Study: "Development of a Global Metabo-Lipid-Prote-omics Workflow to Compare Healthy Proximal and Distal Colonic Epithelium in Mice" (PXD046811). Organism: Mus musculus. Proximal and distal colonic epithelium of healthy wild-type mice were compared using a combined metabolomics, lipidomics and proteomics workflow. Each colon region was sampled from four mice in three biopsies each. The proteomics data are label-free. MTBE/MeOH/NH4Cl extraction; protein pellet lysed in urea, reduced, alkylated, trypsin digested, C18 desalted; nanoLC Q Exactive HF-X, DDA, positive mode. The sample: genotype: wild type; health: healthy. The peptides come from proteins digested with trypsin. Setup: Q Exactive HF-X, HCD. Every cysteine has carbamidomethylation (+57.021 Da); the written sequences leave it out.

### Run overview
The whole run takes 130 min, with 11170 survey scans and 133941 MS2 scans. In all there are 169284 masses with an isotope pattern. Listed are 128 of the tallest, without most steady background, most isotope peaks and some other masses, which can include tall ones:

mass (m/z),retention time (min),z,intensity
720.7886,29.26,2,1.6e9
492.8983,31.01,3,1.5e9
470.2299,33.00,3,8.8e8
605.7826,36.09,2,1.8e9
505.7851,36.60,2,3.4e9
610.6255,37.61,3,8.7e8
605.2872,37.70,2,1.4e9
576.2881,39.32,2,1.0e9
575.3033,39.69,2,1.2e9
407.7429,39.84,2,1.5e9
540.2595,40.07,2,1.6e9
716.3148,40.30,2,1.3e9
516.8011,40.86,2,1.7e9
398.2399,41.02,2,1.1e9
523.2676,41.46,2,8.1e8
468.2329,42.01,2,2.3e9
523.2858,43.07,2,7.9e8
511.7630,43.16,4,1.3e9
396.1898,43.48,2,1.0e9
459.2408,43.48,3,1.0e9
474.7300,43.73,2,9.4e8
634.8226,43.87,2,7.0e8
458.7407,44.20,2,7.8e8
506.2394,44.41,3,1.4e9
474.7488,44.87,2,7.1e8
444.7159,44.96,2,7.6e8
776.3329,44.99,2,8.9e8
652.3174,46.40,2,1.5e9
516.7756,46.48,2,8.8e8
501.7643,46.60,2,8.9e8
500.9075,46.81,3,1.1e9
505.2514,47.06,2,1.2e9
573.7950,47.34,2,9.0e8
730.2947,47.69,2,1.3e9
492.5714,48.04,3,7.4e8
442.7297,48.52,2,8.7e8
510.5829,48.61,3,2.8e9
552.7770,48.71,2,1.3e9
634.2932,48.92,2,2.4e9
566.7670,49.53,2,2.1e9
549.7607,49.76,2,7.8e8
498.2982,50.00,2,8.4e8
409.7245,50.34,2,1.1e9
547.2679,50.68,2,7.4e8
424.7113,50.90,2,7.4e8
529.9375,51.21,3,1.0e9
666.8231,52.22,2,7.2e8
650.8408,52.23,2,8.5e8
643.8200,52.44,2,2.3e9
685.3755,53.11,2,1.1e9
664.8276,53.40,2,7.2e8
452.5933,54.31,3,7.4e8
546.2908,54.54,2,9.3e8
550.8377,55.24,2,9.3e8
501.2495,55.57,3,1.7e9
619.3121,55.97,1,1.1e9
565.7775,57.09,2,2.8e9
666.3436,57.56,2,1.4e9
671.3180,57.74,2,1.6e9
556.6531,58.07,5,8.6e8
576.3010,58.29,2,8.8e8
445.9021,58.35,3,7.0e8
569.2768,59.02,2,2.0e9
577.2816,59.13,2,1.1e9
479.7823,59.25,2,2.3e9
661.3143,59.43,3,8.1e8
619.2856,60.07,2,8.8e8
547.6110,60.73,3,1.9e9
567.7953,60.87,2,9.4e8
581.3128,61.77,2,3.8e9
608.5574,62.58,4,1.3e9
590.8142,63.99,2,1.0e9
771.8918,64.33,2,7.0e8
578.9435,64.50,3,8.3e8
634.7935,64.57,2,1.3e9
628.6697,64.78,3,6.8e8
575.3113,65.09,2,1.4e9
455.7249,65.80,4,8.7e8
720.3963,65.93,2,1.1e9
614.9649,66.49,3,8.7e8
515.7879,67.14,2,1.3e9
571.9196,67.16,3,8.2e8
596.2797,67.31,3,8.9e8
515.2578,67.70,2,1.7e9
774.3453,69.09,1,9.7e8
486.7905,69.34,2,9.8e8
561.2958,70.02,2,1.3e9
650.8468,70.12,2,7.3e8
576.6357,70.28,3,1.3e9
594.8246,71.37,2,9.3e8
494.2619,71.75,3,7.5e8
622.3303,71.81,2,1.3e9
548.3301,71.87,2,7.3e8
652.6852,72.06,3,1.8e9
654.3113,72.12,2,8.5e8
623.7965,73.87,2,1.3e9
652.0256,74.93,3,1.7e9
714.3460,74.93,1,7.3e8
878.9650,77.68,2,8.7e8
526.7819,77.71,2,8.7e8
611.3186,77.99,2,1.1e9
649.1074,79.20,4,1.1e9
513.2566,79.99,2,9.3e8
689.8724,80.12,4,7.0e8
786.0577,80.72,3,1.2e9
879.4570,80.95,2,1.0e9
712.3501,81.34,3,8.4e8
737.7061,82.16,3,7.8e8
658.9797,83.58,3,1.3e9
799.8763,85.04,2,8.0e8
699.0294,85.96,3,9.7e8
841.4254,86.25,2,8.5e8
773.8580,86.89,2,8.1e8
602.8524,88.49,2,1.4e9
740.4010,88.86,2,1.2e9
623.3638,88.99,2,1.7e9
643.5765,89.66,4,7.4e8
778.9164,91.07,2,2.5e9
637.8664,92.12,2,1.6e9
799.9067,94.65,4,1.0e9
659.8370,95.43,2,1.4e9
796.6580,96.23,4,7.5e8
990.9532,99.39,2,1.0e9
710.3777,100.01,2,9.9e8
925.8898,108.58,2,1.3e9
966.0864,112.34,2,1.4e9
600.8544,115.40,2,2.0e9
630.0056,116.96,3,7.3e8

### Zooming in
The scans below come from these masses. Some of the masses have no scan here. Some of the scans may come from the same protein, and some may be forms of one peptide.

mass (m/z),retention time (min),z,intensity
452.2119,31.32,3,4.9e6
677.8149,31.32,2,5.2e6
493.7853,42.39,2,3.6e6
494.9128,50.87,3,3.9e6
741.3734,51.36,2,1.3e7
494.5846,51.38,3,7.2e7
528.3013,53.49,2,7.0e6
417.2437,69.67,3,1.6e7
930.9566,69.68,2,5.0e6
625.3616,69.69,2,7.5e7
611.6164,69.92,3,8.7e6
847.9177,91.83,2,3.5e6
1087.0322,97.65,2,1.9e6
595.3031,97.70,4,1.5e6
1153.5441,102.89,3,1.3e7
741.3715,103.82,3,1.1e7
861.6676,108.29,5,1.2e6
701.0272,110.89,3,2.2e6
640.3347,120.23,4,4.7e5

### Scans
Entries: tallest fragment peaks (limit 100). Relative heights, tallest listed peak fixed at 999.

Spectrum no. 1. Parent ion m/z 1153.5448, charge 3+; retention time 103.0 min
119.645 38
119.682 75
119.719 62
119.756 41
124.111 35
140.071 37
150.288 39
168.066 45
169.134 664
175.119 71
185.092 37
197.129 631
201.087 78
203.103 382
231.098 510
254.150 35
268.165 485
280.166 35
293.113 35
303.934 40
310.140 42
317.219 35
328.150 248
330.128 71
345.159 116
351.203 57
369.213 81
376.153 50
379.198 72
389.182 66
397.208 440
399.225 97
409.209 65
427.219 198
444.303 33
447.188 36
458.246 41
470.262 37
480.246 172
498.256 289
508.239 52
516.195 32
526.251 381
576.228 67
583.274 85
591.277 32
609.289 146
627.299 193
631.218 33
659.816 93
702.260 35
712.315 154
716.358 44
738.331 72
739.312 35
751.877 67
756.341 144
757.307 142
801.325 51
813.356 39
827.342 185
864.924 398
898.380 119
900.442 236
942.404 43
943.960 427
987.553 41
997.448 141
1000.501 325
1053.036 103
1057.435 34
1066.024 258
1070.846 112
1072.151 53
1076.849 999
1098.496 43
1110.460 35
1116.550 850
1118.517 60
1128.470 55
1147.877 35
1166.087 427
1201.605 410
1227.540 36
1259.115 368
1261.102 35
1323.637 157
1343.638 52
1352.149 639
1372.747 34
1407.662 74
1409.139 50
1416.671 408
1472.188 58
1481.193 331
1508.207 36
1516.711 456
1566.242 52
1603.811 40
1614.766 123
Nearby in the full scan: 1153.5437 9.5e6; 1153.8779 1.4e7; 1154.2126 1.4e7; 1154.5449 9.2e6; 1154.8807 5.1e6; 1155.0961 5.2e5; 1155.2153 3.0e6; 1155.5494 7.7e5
Assigned peaks: 1076.849 y29^3 | 1116.550 y19^2 | 169.134 internal PV-28 | 1352.149 y24^2 | 197.129 internal PV | 231.098 b2 | 268.165 internal PVA | 1516.711 y27^2 | 397.208 internal EPVA | 1166.087 y20^2 | 943.960 y16^2 | 1201.605 y21^2 | 1416.671 y25^2 | 864.924 y14^2 | 203.103 a2 | 526.251 internal PVAEE | 1259.115 y22^2 | 1481.193 y26^2 | 1000.501 y17^2 | 498.256 b5 | 1066.024 y18^2 | 328.150 b3 | 900.442 y15^2 | 427.219 b4 | 627.299 b6 | 480.246 y7^2 | 1323.637 y23^2 | 609.289 y9^2 | 756.341 b7 | 1614.766 y29^2 | 399.225 a4 | 659.816 y10^2 | 583.274 internal PVAEEG | 369.213 internal LSAP | 201.087 internal AE | 1407.662 y25-18^2 | 738.331 b7-18 | 175.119 y1 | 330.128 internal AEE | 751.877 y12^2 | 409.209 b4-18 | 1472.188 y26-18^2 | 1128.470 b11 | 1343.638 y24-17^2 | 1566.242 y28^2 | 716.358 y11^2 | 942.404 b9 | 310.140 b3-18 | 813.356 b8 | 470.262 a5 | 1508.207 y27-17^2 | 1227.540 b12 | 1110.460 b11-18 | 1147.877 prec-17^3 | 1057.435 b10 | 444.303 y3 | 516.195 internal EEEQ
First choice: TEPVAEEGEDAVTMLSAPEALTEEEQEELRR (prob. 99%)
Protein: Tumor protein D52 (Tpd52, Q62393)

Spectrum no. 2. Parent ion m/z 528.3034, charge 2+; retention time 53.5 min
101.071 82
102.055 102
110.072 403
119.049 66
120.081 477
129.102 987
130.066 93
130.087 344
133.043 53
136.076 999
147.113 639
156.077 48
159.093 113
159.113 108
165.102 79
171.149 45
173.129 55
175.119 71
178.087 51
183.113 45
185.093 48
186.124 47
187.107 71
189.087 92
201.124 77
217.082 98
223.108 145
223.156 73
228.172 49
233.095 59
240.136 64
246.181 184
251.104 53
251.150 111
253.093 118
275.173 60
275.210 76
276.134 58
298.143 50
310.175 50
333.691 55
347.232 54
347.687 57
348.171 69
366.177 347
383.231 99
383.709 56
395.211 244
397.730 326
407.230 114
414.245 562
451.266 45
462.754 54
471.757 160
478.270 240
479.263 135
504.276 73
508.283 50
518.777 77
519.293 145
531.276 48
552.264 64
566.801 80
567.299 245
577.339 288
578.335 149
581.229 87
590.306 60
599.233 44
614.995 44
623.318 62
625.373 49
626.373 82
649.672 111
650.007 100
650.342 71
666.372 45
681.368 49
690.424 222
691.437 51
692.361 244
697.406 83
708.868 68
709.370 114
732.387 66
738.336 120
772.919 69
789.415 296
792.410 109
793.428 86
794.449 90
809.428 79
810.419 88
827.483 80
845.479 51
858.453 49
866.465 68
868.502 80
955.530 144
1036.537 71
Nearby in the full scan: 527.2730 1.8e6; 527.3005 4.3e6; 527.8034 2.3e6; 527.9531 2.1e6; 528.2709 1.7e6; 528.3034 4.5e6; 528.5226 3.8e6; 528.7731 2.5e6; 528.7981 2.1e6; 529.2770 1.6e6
Assigned peaks: 129.102 y1-18 | 147.113 y1 | 414.245 y7^2 | 110.072 H immonium | 366.177 b3 | 130.087 y1-17 | 577.339 y5 | 478.270 y4 | 690.424 y6 | 246.181 y2 | 471.757 y8^2 | 578.335 b5 | 519.293 prec-18^2 | 479.263 b4 | 709.370 b6 | 792.410 b7-18 | 810.419 b7 | 827.483 y7 | 201.124 a2 | 348.171 b3-18 | 240.136 b4^2 | 462.754 y8-18^2 | 347.232 y3 | 228.172 y2-18 | 451.266 a4
First choice: LDHIVMTVK (prob. 90%)
Protein: Glyoxalase domain-containing protein 5 (Glod5, Q9D8I3)

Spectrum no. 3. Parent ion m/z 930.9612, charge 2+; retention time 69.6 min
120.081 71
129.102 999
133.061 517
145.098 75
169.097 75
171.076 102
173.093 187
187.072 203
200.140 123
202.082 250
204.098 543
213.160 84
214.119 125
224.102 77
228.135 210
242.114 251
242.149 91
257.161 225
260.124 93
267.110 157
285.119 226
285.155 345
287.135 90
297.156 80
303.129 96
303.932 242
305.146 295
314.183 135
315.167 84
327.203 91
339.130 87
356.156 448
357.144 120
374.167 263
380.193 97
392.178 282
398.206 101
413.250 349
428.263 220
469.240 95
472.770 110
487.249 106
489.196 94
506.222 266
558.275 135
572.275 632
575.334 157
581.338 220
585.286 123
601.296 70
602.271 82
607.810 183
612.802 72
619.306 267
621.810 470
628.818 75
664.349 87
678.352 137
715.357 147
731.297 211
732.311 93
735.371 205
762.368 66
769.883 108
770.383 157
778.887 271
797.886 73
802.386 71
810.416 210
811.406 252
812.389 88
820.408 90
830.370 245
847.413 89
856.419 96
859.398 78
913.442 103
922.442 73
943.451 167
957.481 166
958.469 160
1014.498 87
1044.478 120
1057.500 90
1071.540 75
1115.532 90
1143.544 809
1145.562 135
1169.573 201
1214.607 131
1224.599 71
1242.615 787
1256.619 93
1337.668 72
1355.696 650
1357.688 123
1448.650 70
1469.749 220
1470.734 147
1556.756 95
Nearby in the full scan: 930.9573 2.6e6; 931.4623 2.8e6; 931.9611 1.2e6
Assigned peaks: 129.102 a2 | 1143.544 b13 | 1242.615 b14 | 1355.696 b15 | 572.275 b13^2 | 204.098 y2 | 133.061 y1 | 621.810 b14^2 | 413.250 b5 | 285.155 b4 | 305.146 y3 | 392.178 y4 | 778.887 b17^2 | 619.306 y6 | 506.222 y5 | 374.167 y4-18 | 242.114 internal STA-18 | 202.082 internal NS | 285.119 internal NST-18 | 257.161 a4 | 581.338 b7 | 1469.749 b16 | 228.135 internal LN | 810.416 b10 | 735.371 b16^2 | 187.072 y2-17 | 173.093 internal TA | 957.481 b11 | 770.383 b17-17^2 | 678.352 b15^2 | 314.183 internal GGAK | 214.119 b3 | 200.140 internal AK | 769.883 b17-18^2 | 856.419 b19-17^2 | 303.129 internal NST | 1556.756 b17 | 489.196 y5-17 | 260.124 internal STA | 327.203 internal VLN | 287.135 y3-18 | 820.408 b18-18^2 | 847.413 y8 | 1014.498 b12 | 213.160 internal VL | 315.167 internal LNS | 602.271 y6-17 | 297.156 internal LNS-18 | 145.098 internal TA-28 | 169.097 internal PA | 922.442 prec-17^2 | 612.802 b14-18^2 | 120.081 F immonium | 1224.599 b14-18 | 1448.650 y15 | 601.296 y6-18
First choice: VGGAKPAGGDFGEVLNSTAN (prob. 99%)
Protein: Tumor protein D52 (Tpd52, Q62393)

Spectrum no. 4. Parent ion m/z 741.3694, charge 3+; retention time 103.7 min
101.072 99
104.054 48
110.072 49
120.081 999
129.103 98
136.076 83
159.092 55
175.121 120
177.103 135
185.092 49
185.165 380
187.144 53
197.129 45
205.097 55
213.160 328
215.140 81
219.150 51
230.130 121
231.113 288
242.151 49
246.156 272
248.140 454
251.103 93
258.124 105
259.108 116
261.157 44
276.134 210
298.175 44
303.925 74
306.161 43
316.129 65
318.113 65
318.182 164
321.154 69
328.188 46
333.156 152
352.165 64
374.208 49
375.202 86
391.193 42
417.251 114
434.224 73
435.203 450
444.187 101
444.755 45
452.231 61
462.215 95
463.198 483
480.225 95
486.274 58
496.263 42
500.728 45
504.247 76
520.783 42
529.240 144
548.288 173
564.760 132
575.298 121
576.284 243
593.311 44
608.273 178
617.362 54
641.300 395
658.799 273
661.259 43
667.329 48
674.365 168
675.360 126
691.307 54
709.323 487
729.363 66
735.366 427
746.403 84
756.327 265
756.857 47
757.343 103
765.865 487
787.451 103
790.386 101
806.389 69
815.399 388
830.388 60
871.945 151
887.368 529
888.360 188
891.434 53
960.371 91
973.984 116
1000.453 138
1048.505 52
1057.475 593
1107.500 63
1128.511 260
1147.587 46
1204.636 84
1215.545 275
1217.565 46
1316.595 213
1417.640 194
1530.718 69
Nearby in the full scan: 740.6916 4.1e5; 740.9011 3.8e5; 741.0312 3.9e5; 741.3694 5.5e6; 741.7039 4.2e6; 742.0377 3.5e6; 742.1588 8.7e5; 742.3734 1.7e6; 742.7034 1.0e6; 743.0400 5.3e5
Assigned peaks: 120.081 F immonium | 1057.475 y9 | 887.368 y7 | 765.865 y14^2 | 709.323 y13^2 | 463.198 b4-17 | 248.140 a2 | 735.366 prec-18^3 | 641.300 y5 | 815.399 y15^2 | 185.165 internal IV-28 | 213.160 internal IV | 1215.545 y11 | 658.799 y12^2 | 246.156 y2 | 756.327 y6 | 1128.511 y10 | 576.284 b5-17 | 1316.595 y12 | 276.134 b2 | 1417.640 y13 | 608.273 y11^2 | 674.365 b6-18 | 318.182 internal GFI | 333.156 b3 | 871.945 y16^2 | 529.240 y9^2 | 1000.453 y8 | 177.103 internal FG-28 | 564.760 y10^2 | 575.298 b5-18 | 175.121 y1 | 259.108 b2-17 | 973.984 y18^2 | 417.251 internal GFIV | 258.124 b2-18 | 787.451 b7-18 | 444.187 y7^2 | 101.072 a1 | 462.215 b4-18 | 480.225 b4 | 375.202 y3 | 1204.636 b12-18 | 215.140 internal LT | 504.247 y4 | 1530.718 y14 | 806.389 y15-18^2 | 321.154 y5^2 | 316.129 b3-17 | 352.165 internal FGF | 452.231 a4 | 205.097 internal FG | 187.144 internal LT-28 | 242.151 internal AGI | 110.072 H immonium | 104.054 M immonium | 756.857 y14-18^2 | 500.728 y8^2 | 197.129 internal LT-18 | 261.157 internal FI | 593.311 b5
First choice: QFGFIVLTTSAGIMDHEEAR (prob. 99%)
Protein: Small ribosomal subunit protein uS8 (Rps15a, P62245)

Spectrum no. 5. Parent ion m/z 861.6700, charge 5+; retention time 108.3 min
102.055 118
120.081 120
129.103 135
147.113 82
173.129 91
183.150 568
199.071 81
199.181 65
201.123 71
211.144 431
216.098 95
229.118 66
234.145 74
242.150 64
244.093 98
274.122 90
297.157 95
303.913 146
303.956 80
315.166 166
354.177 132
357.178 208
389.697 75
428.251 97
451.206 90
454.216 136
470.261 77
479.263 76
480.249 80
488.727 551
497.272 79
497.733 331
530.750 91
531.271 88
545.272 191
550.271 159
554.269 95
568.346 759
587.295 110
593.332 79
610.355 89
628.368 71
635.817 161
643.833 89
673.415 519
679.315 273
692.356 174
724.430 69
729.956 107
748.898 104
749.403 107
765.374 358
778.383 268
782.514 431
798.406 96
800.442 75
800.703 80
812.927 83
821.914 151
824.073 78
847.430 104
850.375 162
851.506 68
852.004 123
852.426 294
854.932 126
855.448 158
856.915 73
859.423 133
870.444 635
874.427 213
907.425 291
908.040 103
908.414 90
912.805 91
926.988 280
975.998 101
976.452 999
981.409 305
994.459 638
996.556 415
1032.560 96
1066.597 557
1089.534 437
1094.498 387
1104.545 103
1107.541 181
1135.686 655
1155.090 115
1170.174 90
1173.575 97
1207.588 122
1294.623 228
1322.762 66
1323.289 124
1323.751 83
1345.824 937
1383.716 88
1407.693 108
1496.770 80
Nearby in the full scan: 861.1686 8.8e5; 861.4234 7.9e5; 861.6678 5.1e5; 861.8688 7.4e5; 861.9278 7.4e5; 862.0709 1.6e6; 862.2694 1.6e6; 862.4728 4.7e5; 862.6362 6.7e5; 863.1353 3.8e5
Assigned peaks: 976.452 b9-18 | 1345.824 y13 | 568.346 y11^2 | 1135.686 y11 | 994.459 b9 | 183.150 internal IP-28 | 1066.597 y30^3 | 488.727 b9-18^2 | 673.415 y13^2 | 1089.534 b10-18 | 211.144 internal IP | 782.514 y7 | 996.556 y28^3 | 765.374 b14^2 | 497.733 b9^2 | 907.425 b8 | 679.315 b6 | 778.383 b7 | 357.178 internal IQD | 545.272 b10-18^2 | 1107.541 b10 | 315.166 internal SNI | 550.271 b5 | 454.216 b8^2 | 129.103 y1-18 | 354.177 internal PGAQ | 852.004 y16^2 isotope | 102.055 E immonium | 729.956 y14^2 | 908.040 y17^2 | 244.093 internal QD | 428.251 internal SNIL | 216.098 internal QD-28 | 297.157 internal AQP | 554.269 b10^2 | 173.129 internal SI-28 | 451.206 b4 | 1170.174 y22^2 | 147.113 y1 | 470.261 internal LIQD | 389.697 b7^2 | 201.123 internal SI | 851.506 y16^2 | 229.118 internal VE | 1322.762 y25^2 | 242.150 internal IQ
First choice: NAQHVEVESIPLPDMPHAPSNILIQDIPLPGAQPPSILKK (prob. 90%)
Protein: WW domain-binding protein 11 (Wbp11, Q923D5)

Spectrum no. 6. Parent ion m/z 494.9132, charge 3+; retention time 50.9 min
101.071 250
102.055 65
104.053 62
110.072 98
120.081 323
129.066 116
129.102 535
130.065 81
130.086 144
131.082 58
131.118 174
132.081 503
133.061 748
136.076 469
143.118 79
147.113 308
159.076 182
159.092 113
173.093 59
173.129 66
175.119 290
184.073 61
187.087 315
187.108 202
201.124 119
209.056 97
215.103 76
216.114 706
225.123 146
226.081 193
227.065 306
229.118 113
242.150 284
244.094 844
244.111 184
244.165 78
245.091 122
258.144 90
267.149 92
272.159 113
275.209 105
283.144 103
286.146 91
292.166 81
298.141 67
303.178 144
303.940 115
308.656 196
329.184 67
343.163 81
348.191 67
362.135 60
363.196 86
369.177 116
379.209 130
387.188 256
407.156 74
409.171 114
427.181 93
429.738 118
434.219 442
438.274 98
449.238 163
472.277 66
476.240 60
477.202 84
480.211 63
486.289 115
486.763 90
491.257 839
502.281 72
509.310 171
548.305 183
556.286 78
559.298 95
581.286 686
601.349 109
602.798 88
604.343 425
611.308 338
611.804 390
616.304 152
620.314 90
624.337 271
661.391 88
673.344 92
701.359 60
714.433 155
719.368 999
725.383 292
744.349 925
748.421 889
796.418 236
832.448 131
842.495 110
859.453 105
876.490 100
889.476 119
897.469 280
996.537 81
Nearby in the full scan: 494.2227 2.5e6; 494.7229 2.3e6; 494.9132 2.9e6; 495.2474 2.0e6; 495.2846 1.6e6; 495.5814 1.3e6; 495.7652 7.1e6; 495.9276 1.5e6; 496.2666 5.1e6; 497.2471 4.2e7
Assigned peaks: 216.114 a2 | 129.102 y1-18 | 136.076 Y immonium | 611.804 y11-17^2 | 611.308 y11-18^2 | 147.113 y1 | 725.383 y6 | 897.469 y8 | 624.337 y5 | 387.188 internal DVTA | 101.071 Q immonium | 796.418 y7 | 244.111 b2 | 509.310 y4 | 449.238 y8^2 | 130.086 y1-17 | 272.159 internal VTA | 159.092 W immonium | 275.209 y2 | 438.274 y3 | 620.314 y11^2 | 363.196 y6^2 | 996.537 y9 | 343.163 internal QDV | 556.286 y10^2
First choice: GWQDVTATN[Deamidated]AYKK (prob. 99%)
Protein: Tumor protein D52 (Tpd52, Q62393)

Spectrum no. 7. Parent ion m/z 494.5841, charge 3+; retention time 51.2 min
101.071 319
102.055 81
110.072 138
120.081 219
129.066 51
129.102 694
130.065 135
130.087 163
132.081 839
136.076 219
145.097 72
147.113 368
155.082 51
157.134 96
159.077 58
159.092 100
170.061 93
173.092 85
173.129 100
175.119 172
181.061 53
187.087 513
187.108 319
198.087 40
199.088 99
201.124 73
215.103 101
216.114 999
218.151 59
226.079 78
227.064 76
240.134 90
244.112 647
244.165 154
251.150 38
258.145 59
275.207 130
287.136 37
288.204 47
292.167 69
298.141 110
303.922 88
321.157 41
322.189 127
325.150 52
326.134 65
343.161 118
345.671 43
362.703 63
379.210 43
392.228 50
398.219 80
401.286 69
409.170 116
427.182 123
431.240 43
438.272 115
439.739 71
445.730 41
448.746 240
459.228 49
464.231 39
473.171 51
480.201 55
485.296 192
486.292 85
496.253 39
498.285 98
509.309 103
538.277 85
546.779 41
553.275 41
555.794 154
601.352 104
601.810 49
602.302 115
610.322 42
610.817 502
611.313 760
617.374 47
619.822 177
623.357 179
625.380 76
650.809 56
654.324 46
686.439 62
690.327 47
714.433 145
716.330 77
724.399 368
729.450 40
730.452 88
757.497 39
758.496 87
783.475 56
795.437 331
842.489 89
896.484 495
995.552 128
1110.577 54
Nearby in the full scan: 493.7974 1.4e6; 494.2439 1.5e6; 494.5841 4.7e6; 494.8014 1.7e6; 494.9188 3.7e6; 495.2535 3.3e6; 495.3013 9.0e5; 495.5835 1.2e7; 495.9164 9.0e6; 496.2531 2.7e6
Relative to scan 6, the neutral mass is about 0.99 Da lighter. The peaks in common include scan 6's b2, y1, y2, y3 and y4. Shifted by that mass, divided by the ion's charge: that scan's y5 to 623.357, y6 to 724.399, y6^2 to 362.703, y7 to 795.437, y8 to 896.484.
Assigned peaks: 216.114 a2 | 611.313 y11-17^2 | 129.102 y1-18 | 244.112 b2 | 610.817 y11-18^2 | 896.484 y8 | 147.113 y1 | 724.399 y6 | 795.437 y7 | 187.108 internal DV-28 | 101.071 Q immonium | 448.746 y8^2 | 136.076 Y immonium | 623.357 y5 | 619.822 y11^2 | 130.087 y1-17 | 555.794 y10^2 | 275.207 y2 | 995.552 y9 | 343.161 internal QDV | 438.272 y3 | 509.309 y4 | 215.103 internal DV | 159.092 W immonium | 173.129 internal VT-28 | 498.285 y9^2 | 173.092 internal TA | 398.219 y7^2 | 201.124 internal VT | 145.097 internal TA-28 | 439.739 y8-18^2 | 292.167 internal YK | 362.703 y6^2 | 1110.577 y10 | 155.082 internal TA-18 | 287.136 internal ATN
First choice: GWQDVTATNAYKK (prob. 99%)
Protein: Tumor protein D52 (Tpd52, Q62393)

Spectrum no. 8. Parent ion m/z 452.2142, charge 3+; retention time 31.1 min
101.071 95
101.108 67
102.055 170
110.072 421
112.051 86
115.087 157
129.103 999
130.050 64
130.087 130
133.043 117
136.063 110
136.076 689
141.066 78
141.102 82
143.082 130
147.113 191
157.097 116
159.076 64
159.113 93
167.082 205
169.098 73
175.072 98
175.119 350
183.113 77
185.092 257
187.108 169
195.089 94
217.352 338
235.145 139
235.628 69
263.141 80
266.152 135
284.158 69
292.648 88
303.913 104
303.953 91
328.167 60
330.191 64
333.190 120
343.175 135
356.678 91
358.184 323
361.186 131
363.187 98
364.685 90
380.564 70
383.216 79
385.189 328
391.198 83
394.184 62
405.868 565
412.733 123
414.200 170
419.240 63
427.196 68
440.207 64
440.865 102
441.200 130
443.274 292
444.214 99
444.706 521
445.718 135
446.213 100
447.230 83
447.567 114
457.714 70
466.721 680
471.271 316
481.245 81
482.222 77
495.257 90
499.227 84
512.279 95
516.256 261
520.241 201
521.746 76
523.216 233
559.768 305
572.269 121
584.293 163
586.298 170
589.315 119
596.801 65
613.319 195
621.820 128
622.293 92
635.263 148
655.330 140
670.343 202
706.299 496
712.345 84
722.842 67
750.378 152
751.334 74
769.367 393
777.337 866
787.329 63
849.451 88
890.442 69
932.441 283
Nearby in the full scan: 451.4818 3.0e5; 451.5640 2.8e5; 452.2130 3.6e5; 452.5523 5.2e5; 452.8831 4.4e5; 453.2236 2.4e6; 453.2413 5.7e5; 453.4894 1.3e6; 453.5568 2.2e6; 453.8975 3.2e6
Assigned peaks: 129.103 y1-18 | 136.076 Y immonium | 523.216 y4 | 147.113 y1 | 102.055 E immonium | 586.298 b5-18 | 414.200 y10^3 | 130.087 y1-17 | 572.269 y9^2 | 133.043 C(cam) immonium | 446.213 prec-18^3 | 363.187 y3 | 622.293 y5 | 521.746 y8^2 | 751.334 y6 | 101.108 K immonium | 440.207 y7^2
First choice: NPTYKEVCSEK (prob. 90%)
Protein: Mitochondrial peptide methionine sulfoxide reductase (Msra, Q9D6Y7)

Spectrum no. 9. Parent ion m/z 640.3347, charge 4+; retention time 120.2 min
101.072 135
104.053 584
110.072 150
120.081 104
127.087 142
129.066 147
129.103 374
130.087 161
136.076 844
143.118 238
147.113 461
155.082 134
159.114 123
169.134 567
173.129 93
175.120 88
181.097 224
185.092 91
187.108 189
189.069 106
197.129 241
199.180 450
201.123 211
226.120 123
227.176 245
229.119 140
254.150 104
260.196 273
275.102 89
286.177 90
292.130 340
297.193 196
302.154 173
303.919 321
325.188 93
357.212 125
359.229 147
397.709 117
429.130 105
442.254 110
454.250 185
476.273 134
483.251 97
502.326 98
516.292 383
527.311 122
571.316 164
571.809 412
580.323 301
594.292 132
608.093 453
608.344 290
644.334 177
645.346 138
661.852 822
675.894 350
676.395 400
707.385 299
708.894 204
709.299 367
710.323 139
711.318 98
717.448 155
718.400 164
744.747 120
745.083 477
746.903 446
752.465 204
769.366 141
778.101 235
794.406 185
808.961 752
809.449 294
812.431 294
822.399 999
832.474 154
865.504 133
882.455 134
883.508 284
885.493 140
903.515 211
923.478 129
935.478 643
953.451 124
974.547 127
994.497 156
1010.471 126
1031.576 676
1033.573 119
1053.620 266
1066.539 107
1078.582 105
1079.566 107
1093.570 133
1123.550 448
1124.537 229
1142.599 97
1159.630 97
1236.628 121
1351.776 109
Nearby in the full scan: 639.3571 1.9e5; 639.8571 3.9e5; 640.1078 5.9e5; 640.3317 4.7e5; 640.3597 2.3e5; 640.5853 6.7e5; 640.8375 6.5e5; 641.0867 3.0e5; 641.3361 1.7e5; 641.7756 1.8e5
Assigned peaks: 822.399 b7 | 136.076 Y immonium | 661.852 y12^2 | 1031.576 y10 | 935.478 b8 | 104.053 M immonium | 147.113 y1 | 199.180 internal LI-28 | 1123.550 b10 | 746.903 y14^2 | 571.809 y11-17^2 | 516.292 y10^2 | 129.103 y1-18 | 292.130 internal YQ | 580.323 y11^2 | 812.431 y15^2 | 260.196 y2 | 227.176 internal LI | 201.123 a2 | 903.515 y8 | 794.406 a7 | 302.154 internal IMG | 718.400 y13^2 | 571.316 y11-18^2 | 130.087 y1-17 | 717.448 y6 | 832.474 y7 | 110.072 H immonium | 359.229 y6^2 | 229.119 b2 | 885.493 y8-18 | 101.072 Q immonium | 476.273 y4 | 594.292 b5 | 974.547 y9 | 357.212 internal DLK | 1236.628 b11 | 1066.539 b9 | 189.069 internal MG | 1159.630 y11 | 1142.599 y11-17
First choice: IDLDHDLIMGIYQGAADLKSELK (prob. 99%)
Protein: E3 ubiquitin/ISG15 ligase TRIM25 (Trim25, Q61510)
Looks chimeric with: AGPVLSVSHGMGIPSIGIMLHELIK, 4+, precursor 639.86. Ions: 129.066 b2 | 226.120 b3 | 325.188 b4 | 502.326 y4 | 752.465 y6 | 883.508 y7 | 1053.620 y9

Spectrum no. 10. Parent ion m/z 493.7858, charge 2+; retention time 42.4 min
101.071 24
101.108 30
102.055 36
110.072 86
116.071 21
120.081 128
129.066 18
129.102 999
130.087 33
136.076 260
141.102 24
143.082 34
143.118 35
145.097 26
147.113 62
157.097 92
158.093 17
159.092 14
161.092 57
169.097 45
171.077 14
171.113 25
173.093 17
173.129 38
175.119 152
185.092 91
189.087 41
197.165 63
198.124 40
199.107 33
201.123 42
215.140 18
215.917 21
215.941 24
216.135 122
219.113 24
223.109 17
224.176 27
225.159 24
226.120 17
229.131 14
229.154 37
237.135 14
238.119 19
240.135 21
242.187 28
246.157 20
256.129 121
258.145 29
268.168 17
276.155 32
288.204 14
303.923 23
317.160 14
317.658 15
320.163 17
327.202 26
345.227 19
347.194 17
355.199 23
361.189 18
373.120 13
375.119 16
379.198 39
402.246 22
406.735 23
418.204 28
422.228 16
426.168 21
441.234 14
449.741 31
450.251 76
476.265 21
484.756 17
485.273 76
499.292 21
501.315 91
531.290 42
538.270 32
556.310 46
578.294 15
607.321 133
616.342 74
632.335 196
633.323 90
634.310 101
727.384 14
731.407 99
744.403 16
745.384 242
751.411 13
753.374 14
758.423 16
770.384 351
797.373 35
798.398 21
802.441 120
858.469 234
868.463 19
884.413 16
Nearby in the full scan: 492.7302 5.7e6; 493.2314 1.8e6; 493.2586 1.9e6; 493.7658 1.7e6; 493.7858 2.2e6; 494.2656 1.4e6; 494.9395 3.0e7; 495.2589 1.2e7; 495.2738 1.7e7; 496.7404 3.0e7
Assigned peaks: 745.384 y6 | 858.469 y7 | 175.119 y1 | 501.315 y4 | 485.273 prec-17^2 | 616.342 y5 | 102.055 E immonium | 101.108 a1 | 242.187 b2 | 224.176 b2-18 | 225.159 b2-17 | 402.246 y3 | 158.093 y1-17 | 288.204 y2
First choice: KLEDVNIR (prob. 99%)
Protein: a variant or close relative of Tumor protein D52 (Tpd52, Q62393)
Looks chimeric with: SPAVTLNER, 2+, precursor 493.77. Ions: 185.092 b2 | 256.129 b3 | 355.199 b4 | 418.204 y3 | 531.290 y4 | 632.335 y5 | 731.407 y6 | 802.441 y7

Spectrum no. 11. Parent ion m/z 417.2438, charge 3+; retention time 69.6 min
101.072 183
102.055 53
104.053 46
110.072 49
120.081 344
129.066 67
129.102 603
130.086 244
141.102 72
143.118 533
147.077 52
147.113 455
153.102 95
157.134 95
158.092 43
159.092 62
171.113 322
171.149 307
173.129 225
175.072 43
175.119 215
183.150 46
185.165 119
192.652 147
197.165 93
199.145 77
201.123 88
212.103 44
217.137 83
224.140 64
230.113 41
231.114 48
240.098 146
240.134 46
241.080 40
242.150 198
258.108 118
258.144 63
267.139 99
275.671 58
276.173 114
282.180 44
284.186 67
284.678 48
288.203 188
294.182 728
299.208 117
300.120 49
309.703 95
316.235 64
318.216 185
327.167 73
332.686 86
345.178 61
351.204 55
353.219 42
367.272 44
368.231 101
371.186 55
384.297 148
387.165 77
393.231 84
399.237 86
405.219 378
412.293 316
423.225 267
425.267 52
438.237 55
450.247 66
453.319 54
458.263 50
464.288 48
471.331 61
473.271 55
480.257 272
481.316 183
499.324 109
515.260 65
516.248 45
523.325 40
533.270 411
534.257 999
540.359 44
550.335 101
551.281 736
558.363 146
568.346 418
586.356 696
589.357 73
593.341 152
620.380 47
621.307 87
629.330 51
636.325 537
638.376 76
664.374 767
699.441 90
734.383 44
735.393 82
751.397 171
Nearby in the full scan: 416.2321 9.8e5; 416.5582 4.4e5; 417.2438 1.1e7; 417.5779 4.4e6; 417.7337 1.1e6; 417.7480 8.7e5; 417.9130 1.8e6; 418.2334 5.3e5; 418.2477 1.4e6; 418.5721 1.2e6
Assigned peaks: 534.257 y4-17 | 664.374 y5 | 551.281 y4 | 294.182 y2 | 586.356 b6 | 129.102 y1-18 | 143.118 internal LG-28 | 147.113 y1 | 568.346 b6-18 | 533.270 y4-18 | 120.081 F immonium | 171.113 internal LG | 412.293 b4 | 423.225 y3 | 130.086 y1-17 | 173.129 internal IS-28 | 242.150 internal LQ | 481.316 b5-18 | 101.072 Q immonium | 751.397 y6 | 384.297 a4 | 558.363 a6 | 240.098 internal QE-18 | 258.108 internal QE | 299.208 b3 | 276.173 y2-18 | 499.324 b5 | 267.139 y4-18^2 | 699.441 b7 | 201.123 internal IS | 332.686 y5^2 | 141.102 b3-18^2 | 258.144 internal GIS | 345.178 internal GISS | 471.331 a5 | 102.055 E immonium | 147.077 internal SS-28 | 284.678 b6-18^2 | 240.134 internal GIS-18 | 282.180 b3-17 | 175.072 internal SS | 230.113 internal QE-28
First choice: KLGISSLQEFK (prob. 99%)
Protein: Tumor protein D52 (Tpd52, Q62393)

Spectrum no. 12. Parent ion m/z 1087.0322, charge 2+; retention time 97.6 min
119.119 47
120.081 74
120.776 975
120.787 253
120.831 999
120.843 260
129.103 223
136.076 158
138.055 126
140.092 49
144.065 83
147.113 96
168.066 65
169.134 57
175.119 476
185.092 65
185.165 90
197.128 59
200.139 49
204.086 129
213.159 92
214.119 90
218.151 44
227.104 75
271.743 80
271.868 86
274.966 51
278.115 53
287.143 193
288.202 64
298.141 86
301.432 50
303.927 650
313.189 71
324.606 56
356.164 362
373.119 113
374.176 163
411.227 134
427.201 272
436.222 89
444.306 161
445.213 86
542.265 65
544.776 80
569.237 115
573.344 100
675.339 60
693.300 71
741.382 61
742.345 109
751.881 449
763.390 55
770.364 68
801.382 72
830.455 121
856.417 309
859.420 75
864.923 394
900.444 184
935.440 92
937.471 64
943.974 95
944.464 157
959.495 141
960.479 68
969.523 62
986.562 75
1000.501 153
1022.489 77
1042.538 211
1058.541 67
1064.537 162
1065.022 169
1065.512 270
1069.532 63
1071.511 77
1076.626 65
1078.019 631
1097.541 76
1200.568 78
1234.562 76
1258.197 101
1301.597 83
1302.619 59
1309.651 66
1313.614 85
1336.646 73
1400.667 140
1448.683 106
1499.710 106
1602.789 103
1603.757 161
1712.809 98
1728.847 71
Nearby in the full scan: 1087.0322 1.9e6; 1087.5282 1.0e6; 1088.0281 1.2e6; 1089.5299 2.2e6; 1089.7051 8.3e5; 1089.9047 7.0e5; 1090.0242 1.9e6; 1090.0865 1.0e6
Relative to scan 1, this peptide measures about 1285.56 Da lighter. Shared peaks include that scan's y1, y3, y12^2, y14^2, y15^2 and y17^2.
Assigned peaks: 1078.019 prec-18^2 | 175.119 y1 | 751.881 y12^2 | 864.923 y14^2 | 356.164 b3-18 | 856.417 y14-17^2 | 427.201 b4-18 | 287.143 b2 | 900.444 y15^2 | 374.176 b3 | 444.306 y3 | 1000.501 y17^2 | 959.495 y7 | 411.227 internal PEAL | 830.455 y6 | 742.345 b7 | 573.344 y4 | 935.440 y16-17^2 | 298.141 internal APE | 445.213 b4 | 1301.597 y10-17 | 1071.511 y8-17 | 1728.847 y14 | 542.265 b5
First choice: [Acetyl]-MLSAPEALTEEEQEELRR (prob. 99%)
Protein: Tumor protein D52 (Tpd52, Q62393)

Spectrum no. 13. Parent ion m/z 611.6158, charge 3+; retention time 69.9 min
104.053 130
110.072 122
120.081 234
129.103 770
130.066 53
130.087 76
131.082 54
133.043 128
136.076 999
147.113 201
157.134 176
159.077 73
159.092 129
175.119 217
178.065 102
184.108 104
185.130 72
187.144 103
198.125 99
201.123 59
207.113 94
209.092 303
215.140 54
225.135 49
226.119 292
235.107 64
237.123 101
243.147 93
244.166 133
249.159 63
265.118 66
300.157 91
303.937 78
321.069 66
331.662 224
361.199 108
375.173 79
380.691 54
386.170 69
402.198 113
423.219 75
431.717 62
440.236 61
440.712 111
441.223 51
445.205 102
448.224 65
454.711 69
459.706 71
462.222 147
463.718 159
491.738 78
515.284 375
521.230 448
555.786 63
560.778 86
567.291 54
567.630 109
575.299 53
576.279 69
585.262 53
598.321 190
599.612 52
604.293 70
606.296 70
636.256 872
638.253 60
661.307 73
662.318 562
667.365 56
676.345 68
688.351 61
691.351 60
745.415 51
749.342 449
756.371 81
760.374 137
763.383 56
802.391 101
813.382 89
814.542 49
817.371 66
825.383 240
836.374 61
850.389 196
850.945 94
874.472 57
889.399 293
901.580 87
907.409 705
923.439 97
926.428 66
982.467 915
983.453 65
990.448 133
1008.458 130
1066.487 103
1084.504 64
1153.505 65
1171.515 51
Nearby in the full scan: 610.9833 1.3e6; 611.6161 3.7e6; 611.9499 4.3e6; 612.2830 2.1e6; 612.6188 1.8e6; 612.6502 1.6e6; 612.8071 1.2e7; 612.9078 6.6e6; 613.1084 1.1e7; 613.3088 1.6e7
Assigned peaks: 136.076 Y immonium | 636.256 y4 | 907.409 y7 | 662.318 b6 | 749.342 y5 | 521.230 y3 | 515.284 b5 | 889.399 y7-18 | 825.383 b7 | 331.662 b6^2 | 175.119 y1 | 850.389 y6 | 598.321 b6-64 | 463.718 b8^2 | 990.448 y8-18 | 104.053 M immonium | 1008.458 y8 | 159.092 W immonium | 133.043 C(cam) immonium | 402.198 b4 | 361.199 y2 | 187.144 internal TL-28 | 1066.487 b10-18 | 445.205 y7-18^2 | 237.123 internal YT-28 | 375.173 y5^2 | 159.077 internal GT | 454.711 b8-18^2 | 265.118 internal YT | 926.428 b8 | 983.453 b9 | 1153.505 y9-18 | 1084.504 b10 | 131.082 internal GT-28 | 215.140 internal TL | 1171.515 y9
First choice: KGTDIM[Oxidation]YTGTLDCWR (prob. 99%)
Protein: ADP/ATP translocase 2 (Slc25a5, P51881)

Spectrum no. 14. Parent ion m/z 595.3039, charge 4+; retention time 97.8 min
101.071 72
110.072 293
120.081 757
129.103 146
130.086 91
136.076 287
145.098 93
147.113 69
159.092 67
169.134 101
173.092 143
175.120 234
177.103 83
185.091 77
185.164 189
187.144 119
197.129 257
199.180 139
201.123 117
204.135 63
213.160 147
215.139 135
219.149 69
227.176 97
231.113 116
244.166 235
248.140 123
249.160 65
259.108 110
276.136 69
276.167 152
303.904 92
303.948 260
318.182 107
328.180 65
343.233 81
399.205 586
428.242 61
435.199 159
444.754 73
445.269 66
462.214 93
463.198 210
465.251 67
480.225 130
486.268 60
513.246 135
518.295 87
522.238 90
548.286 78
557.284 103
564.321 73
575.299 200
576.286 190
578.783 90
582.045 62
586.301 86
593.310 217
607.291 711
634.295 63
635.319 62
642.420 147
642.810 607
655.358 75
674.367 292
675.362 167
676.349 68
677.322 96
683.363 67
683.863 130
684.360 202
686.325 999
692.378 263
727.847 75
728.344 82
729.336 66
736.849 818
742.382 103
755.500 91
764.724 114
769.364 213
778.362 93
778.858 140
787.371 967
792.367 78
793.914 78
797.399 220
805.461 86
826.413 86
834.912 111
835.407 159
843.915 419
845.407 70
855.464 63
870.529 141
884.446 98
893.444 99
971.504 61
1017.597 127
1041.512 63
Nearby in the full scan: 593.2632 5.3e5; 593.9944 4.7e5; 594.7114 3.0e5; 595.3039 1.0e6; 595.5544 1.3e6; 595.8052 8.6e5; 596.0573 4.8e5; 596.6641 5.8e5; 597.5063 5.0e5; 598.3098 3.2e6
Compared with scan 4, this peptide measures about 156.10 Da heavier. The peaks in common include scan 4's b2, b4, b5 and y1. Moved by the same mass, divided by the ion's charge: scan 4's y5 to 797.399 (y6 here), y5^2 to 399.205 (y6^2 here), y7^2 to 522.238 (y8^2 here), y8^2 to 578.783 (y9^2 here), y9^2 to 607.291 (y10^2 here).
Assigned peaks: 686.325 y12^2 | 787.371 y14^2 | 736.849 y13^2 | 120.081 F immonium | 607.291 y10^2 | 642.810 y11^2 | 399.205 y6^2 | 843.915 y15^2 | 110.072 H immonium | 674.367 b6-18 | 692.378 b6 | 197.129 internal LT-18 | 175.120 y1 | 797.399 y6 | 593.310 b5 | 463.198 b4-17 | 575.299 b5-18 | 576.286 b5-17 | 185.164 internal IV-28 | 835.407 y15-17^2 | 213.160 internal IV | 778.858 y14-17^2 | 215.139 internal LT | 480.225 b4 | 248.140 a2 | 187.144 internal LT-28 | 834.912 y15-18^2 | 259.108 b2-17 | 318.182 internal GFI | 893.444 y16^2 | 884.446 y16-18^2 | 677.322 y12-18^2 | 462.214 b4-18 | 778.362 y14-18^2 | 578.783 y9^2 | 522.238 y8^2 | 805.461 b7 | 728.344 y13-17^2 | 727.847 y13-18^2 | 101.071 a1 | 276.136 b2 | 465.251 internal FGFI | 634.295 y11-17^2
First choice: QFGFIVLTTSAGIMDHEEARR (prob. 99%)
Protein: Small ribosomal subunit protein uS8 (Rps15a, P62245)
Looks chimeric with: ATFDISLVVPK, 2+, precursor 595.35. Ions: 147.113 y1 | 173.092 b2 | 244.166 y2 | 343.233 y3 | 642.420 y6 | 755.500 y7 | 870.529 y8 | 1017.597 y9

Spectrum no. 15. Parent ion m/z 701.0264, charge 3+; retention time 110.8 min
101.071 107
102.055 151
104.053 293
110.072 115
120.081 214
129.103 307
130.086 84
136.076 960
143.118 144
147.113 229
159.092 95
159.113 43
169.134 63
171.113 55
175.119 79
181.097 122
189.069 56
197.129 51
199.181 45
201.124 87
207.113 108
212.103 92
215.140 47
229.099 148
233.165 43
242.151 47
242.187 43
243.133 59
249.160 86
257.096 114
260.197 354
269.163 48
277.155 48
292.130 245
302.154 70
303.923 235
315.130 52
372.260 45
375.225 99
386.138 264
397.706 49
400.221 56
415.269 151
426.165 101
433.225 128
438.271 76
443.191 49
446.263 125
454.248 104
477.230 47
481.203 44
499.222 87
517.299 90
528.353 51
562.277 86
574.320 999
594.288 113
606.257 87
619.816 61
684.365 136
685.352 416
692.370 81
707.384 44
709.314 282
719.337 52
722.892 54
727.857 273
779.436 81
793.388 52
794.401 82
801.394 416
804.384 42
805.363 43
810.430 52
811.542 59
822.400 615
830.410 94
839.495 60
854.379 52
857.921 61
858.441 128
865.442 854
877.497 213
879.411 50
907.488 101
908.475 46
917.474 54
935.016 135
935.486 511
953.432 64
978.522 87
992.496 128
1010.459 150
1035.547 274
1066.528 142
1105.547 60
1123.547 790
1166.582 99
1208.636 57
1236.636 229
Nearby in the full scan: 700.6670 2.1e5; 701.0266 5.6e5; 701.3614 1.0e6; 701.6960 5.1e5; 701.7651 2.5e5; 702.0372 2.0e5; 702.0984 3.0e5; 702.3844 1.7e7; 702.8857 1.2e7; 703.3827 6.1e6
Compared with scan 9, the neutral mass is about 457.25 Da lighter. Shared peaks include scan 9's b5, b7, b8, b9, b10, b11, y1 and y2. Moved by the same mass, divided by the ion's charge: scan 9's y7 to 375.225 (y3 here), y8 to 446.263 (y4 here), y9 to 517.299 (y5 here), y10 to 574.320 (y6 here), y12^2 to 433.225 (y8^2 here).
Assigned peaks: 574.320 y6 | 136.076 Y immonium | 865.442 y8 | 1123.547 b10 | 822.400 b7 | 935.486 b8 | 685.352 y7-17 | 260.197 y2 | 129.103 y1-18 | 104.053 M immonium | 709.314 b6 | 1035.547 y10 | 292.130 internal YQ | 1236.636 b11 | 147.113 y1 | 143.118 internal GI-28 | 1066.528 b9 | 684.365 y7-18 | 433.225 y8^2 | 446.263 y4 | 110.072 H immonium | 594.288 b5 | 101.071 Q immonium | 907.488 a8 | 375.225 y3 | 1166.582 y11 | 517.299 y5 | 978.522 y9 | 201.124 a2 | 562.277 b10^2 | 249.160 internal IY-28 | 130.086 y1-17 | 794.401 a7 | 302.154 internal IMG | 1208.636 a11 | 189.069 internal MG | 171.113 internal GI | 917.474 b8-18 | 315.130 internal GAAD | 277.155 internal IY | 481.203 internal DLDH | 242.187 y2-18 | 804.384 b7-18
First choice: IDLDHDLIMGIYQGAADLK (prob. 99%)
Protein: E3 ubiquitin/ISG15 ligase TRIM25 (Trim25, Q61510)

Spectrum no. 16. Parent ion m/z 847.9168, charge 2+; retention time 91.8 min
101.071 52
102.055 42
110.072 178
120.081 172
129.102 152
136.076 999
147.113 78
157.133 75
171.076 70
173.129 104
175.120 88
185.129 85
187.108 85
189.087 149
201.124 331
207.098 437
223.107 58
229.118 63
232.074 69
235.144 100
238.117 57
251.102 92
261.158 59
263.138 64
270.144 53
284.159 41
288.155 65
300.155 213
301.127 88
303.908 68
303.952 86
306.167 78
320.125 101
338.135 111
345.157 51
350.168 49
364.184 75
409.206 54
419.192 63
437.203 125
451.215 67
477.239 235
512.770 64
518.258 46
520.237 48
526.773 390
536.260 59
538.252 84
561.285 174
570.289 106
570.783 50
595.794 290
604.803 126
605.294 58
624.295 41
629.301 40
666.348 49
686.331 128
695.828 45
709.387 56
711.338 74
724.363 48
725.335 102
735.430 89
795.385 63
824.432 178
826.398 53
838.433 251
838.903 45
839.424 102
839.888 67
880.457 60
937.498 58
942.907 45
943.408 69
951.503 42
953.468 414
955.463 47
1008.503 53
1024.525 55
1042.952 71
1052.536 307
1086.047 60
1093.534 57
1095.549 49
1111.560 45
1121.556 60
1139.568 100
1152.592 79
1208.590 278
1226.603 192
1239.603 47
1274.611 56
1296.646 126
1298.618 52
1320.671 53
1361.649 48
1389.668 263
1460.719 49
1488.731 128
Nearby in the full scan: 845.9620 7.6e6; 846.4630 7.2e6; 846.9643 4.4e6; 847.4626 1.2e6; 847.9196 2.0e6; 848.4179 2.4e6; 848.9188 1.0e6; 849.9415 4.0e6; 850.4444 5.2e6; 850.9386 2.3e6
Assigned peaks: 136.076 Y immonium | 207.098 y2 | 953.468 b8 | 526.773 b9^2 | 201.124 internal VT | 1052.536 b9 | 1208.590 b11-18 | 1389.668 b12 | 477.239 b8^2 | 1226.603 b11 | 824.432 b7 | 561.285 b10-18^2 | 189.087 y2-18 | 1488.731 b13 | 686.331 b12-18^2 | 604.803 b11-18^2 | 437.203 internal VSSY | 338.135 internal SSY | 570.289 b10^2 | 173.129 internal VT-28 | 320.125 internal SSY-18 | 1139.568 b10 | 235.144 internal YV-28 | 251.102 internal SY | 187.108 internal VS | 538.252 y5-18 | 306.167 y3 | 364.184 internal YVT | 711.338 b6 | 451.215 y4-18 | 288.155 y3-18 | 263.138 internal YV | 229.118 internal EV | 1121.556 b10-18 | 605.294 b11-17^2 | 223.107 internal SY-28 | 350.168 internal SYV | 518.258 b9-17^2 | 838.903 prec-18^2 | 102.055 E immonium
First choice: DPDRNLLEVSSYVTS (prob. 99%)
Protein: Glyoxalase domain-containing protein 5 (Glod5, Q9D8I3)
Looks chimeric with: ALDVGSGSGILTACFAR, 2+, precursor 847.93. Ions: 175.120 y1 | 185.129 b2 | 300.155 b3 | 624.295 y5 | 951.503 y8 | 1152.592 y11 | 1296.646 y13

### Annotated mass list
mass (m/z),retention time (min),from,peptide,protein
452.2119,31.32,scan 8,NPTYKEVCSEK,Msra
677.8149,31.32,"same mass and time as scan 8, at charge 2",NPTYKEVCSEK,Msra
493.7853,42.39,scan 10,KLEDVNIR,a variant or close relative of Tpd52
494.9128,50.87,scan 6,GWQDVTATN[Deamidated]AYKK,Tpd52
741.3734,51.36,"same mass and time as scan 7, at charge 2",GWQDVTATNAYKK,Tpd52
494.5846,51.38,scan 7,GWQDVTATNAYKK,Tpd52
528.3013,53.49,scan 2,LDHIVMTVK,Glod5
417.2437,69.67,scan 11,KLGISSLQEFK,Tpd52
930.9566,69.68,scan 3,VGGAKPAGGDFGEVLNSTAN,Tpd52
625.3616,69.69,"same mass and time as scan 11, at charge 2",KLGISSLQEFK,Tpd52
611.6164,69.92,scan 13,KGTDIM[Oxidation]YTGTLDCWR,Slc25a5
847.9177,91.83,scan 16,DPDRNLLEVSSYVTS,Glod5
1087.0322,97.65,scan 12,[Acetyl]-MLSAPEALTEEEQEELRR,Tpd52
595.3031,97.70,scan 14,QFGFIVLTTSAGIMDHEEARR,Rps15a
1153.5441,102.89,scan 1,TEPVAEEGEDAVTMLSAPEALTEEEQEELRR,Tpd52
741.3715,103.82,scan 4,QFGFIVLTTSAGIMDHEEAR,Rps15a
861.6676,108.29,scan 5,NAQHVEVESIPLPDMPHAPSNILIQDIPLPGAQPPSILKK,Wbp11
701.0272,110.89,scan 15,IDLDHDLIMGIYQGAADLK,Trim25
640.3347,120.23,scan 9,IDLDHDLIMGIYQGAADLKSELK,Trim25

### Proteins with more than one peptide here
- Scans 1, 3, 6, 7, 10, 11 and 12: 6 peptides of Tumor protein D52 (Tpd52, Q62393) or of its close relatives.
- Scans 2 and 16: 2 peptides of Glyoxalase domain-containing protein 5 (Glod5, Q9D8I3). These scans cover residues 26-34 and 134-148 of its 148 residues.
- Scans 4 and 14: 2 peptides of Small ribosomal subunit protein uS8 (Rps15a, P62245). These scans cover residues 98-118 of its 130 residues.
- Scans 9 and 15: 2 peptides of E3 ubiquitin/ISG15 ligase TRIM25 (Trim25, Q61510). These scans cover residues 326-348 of its 634 residues.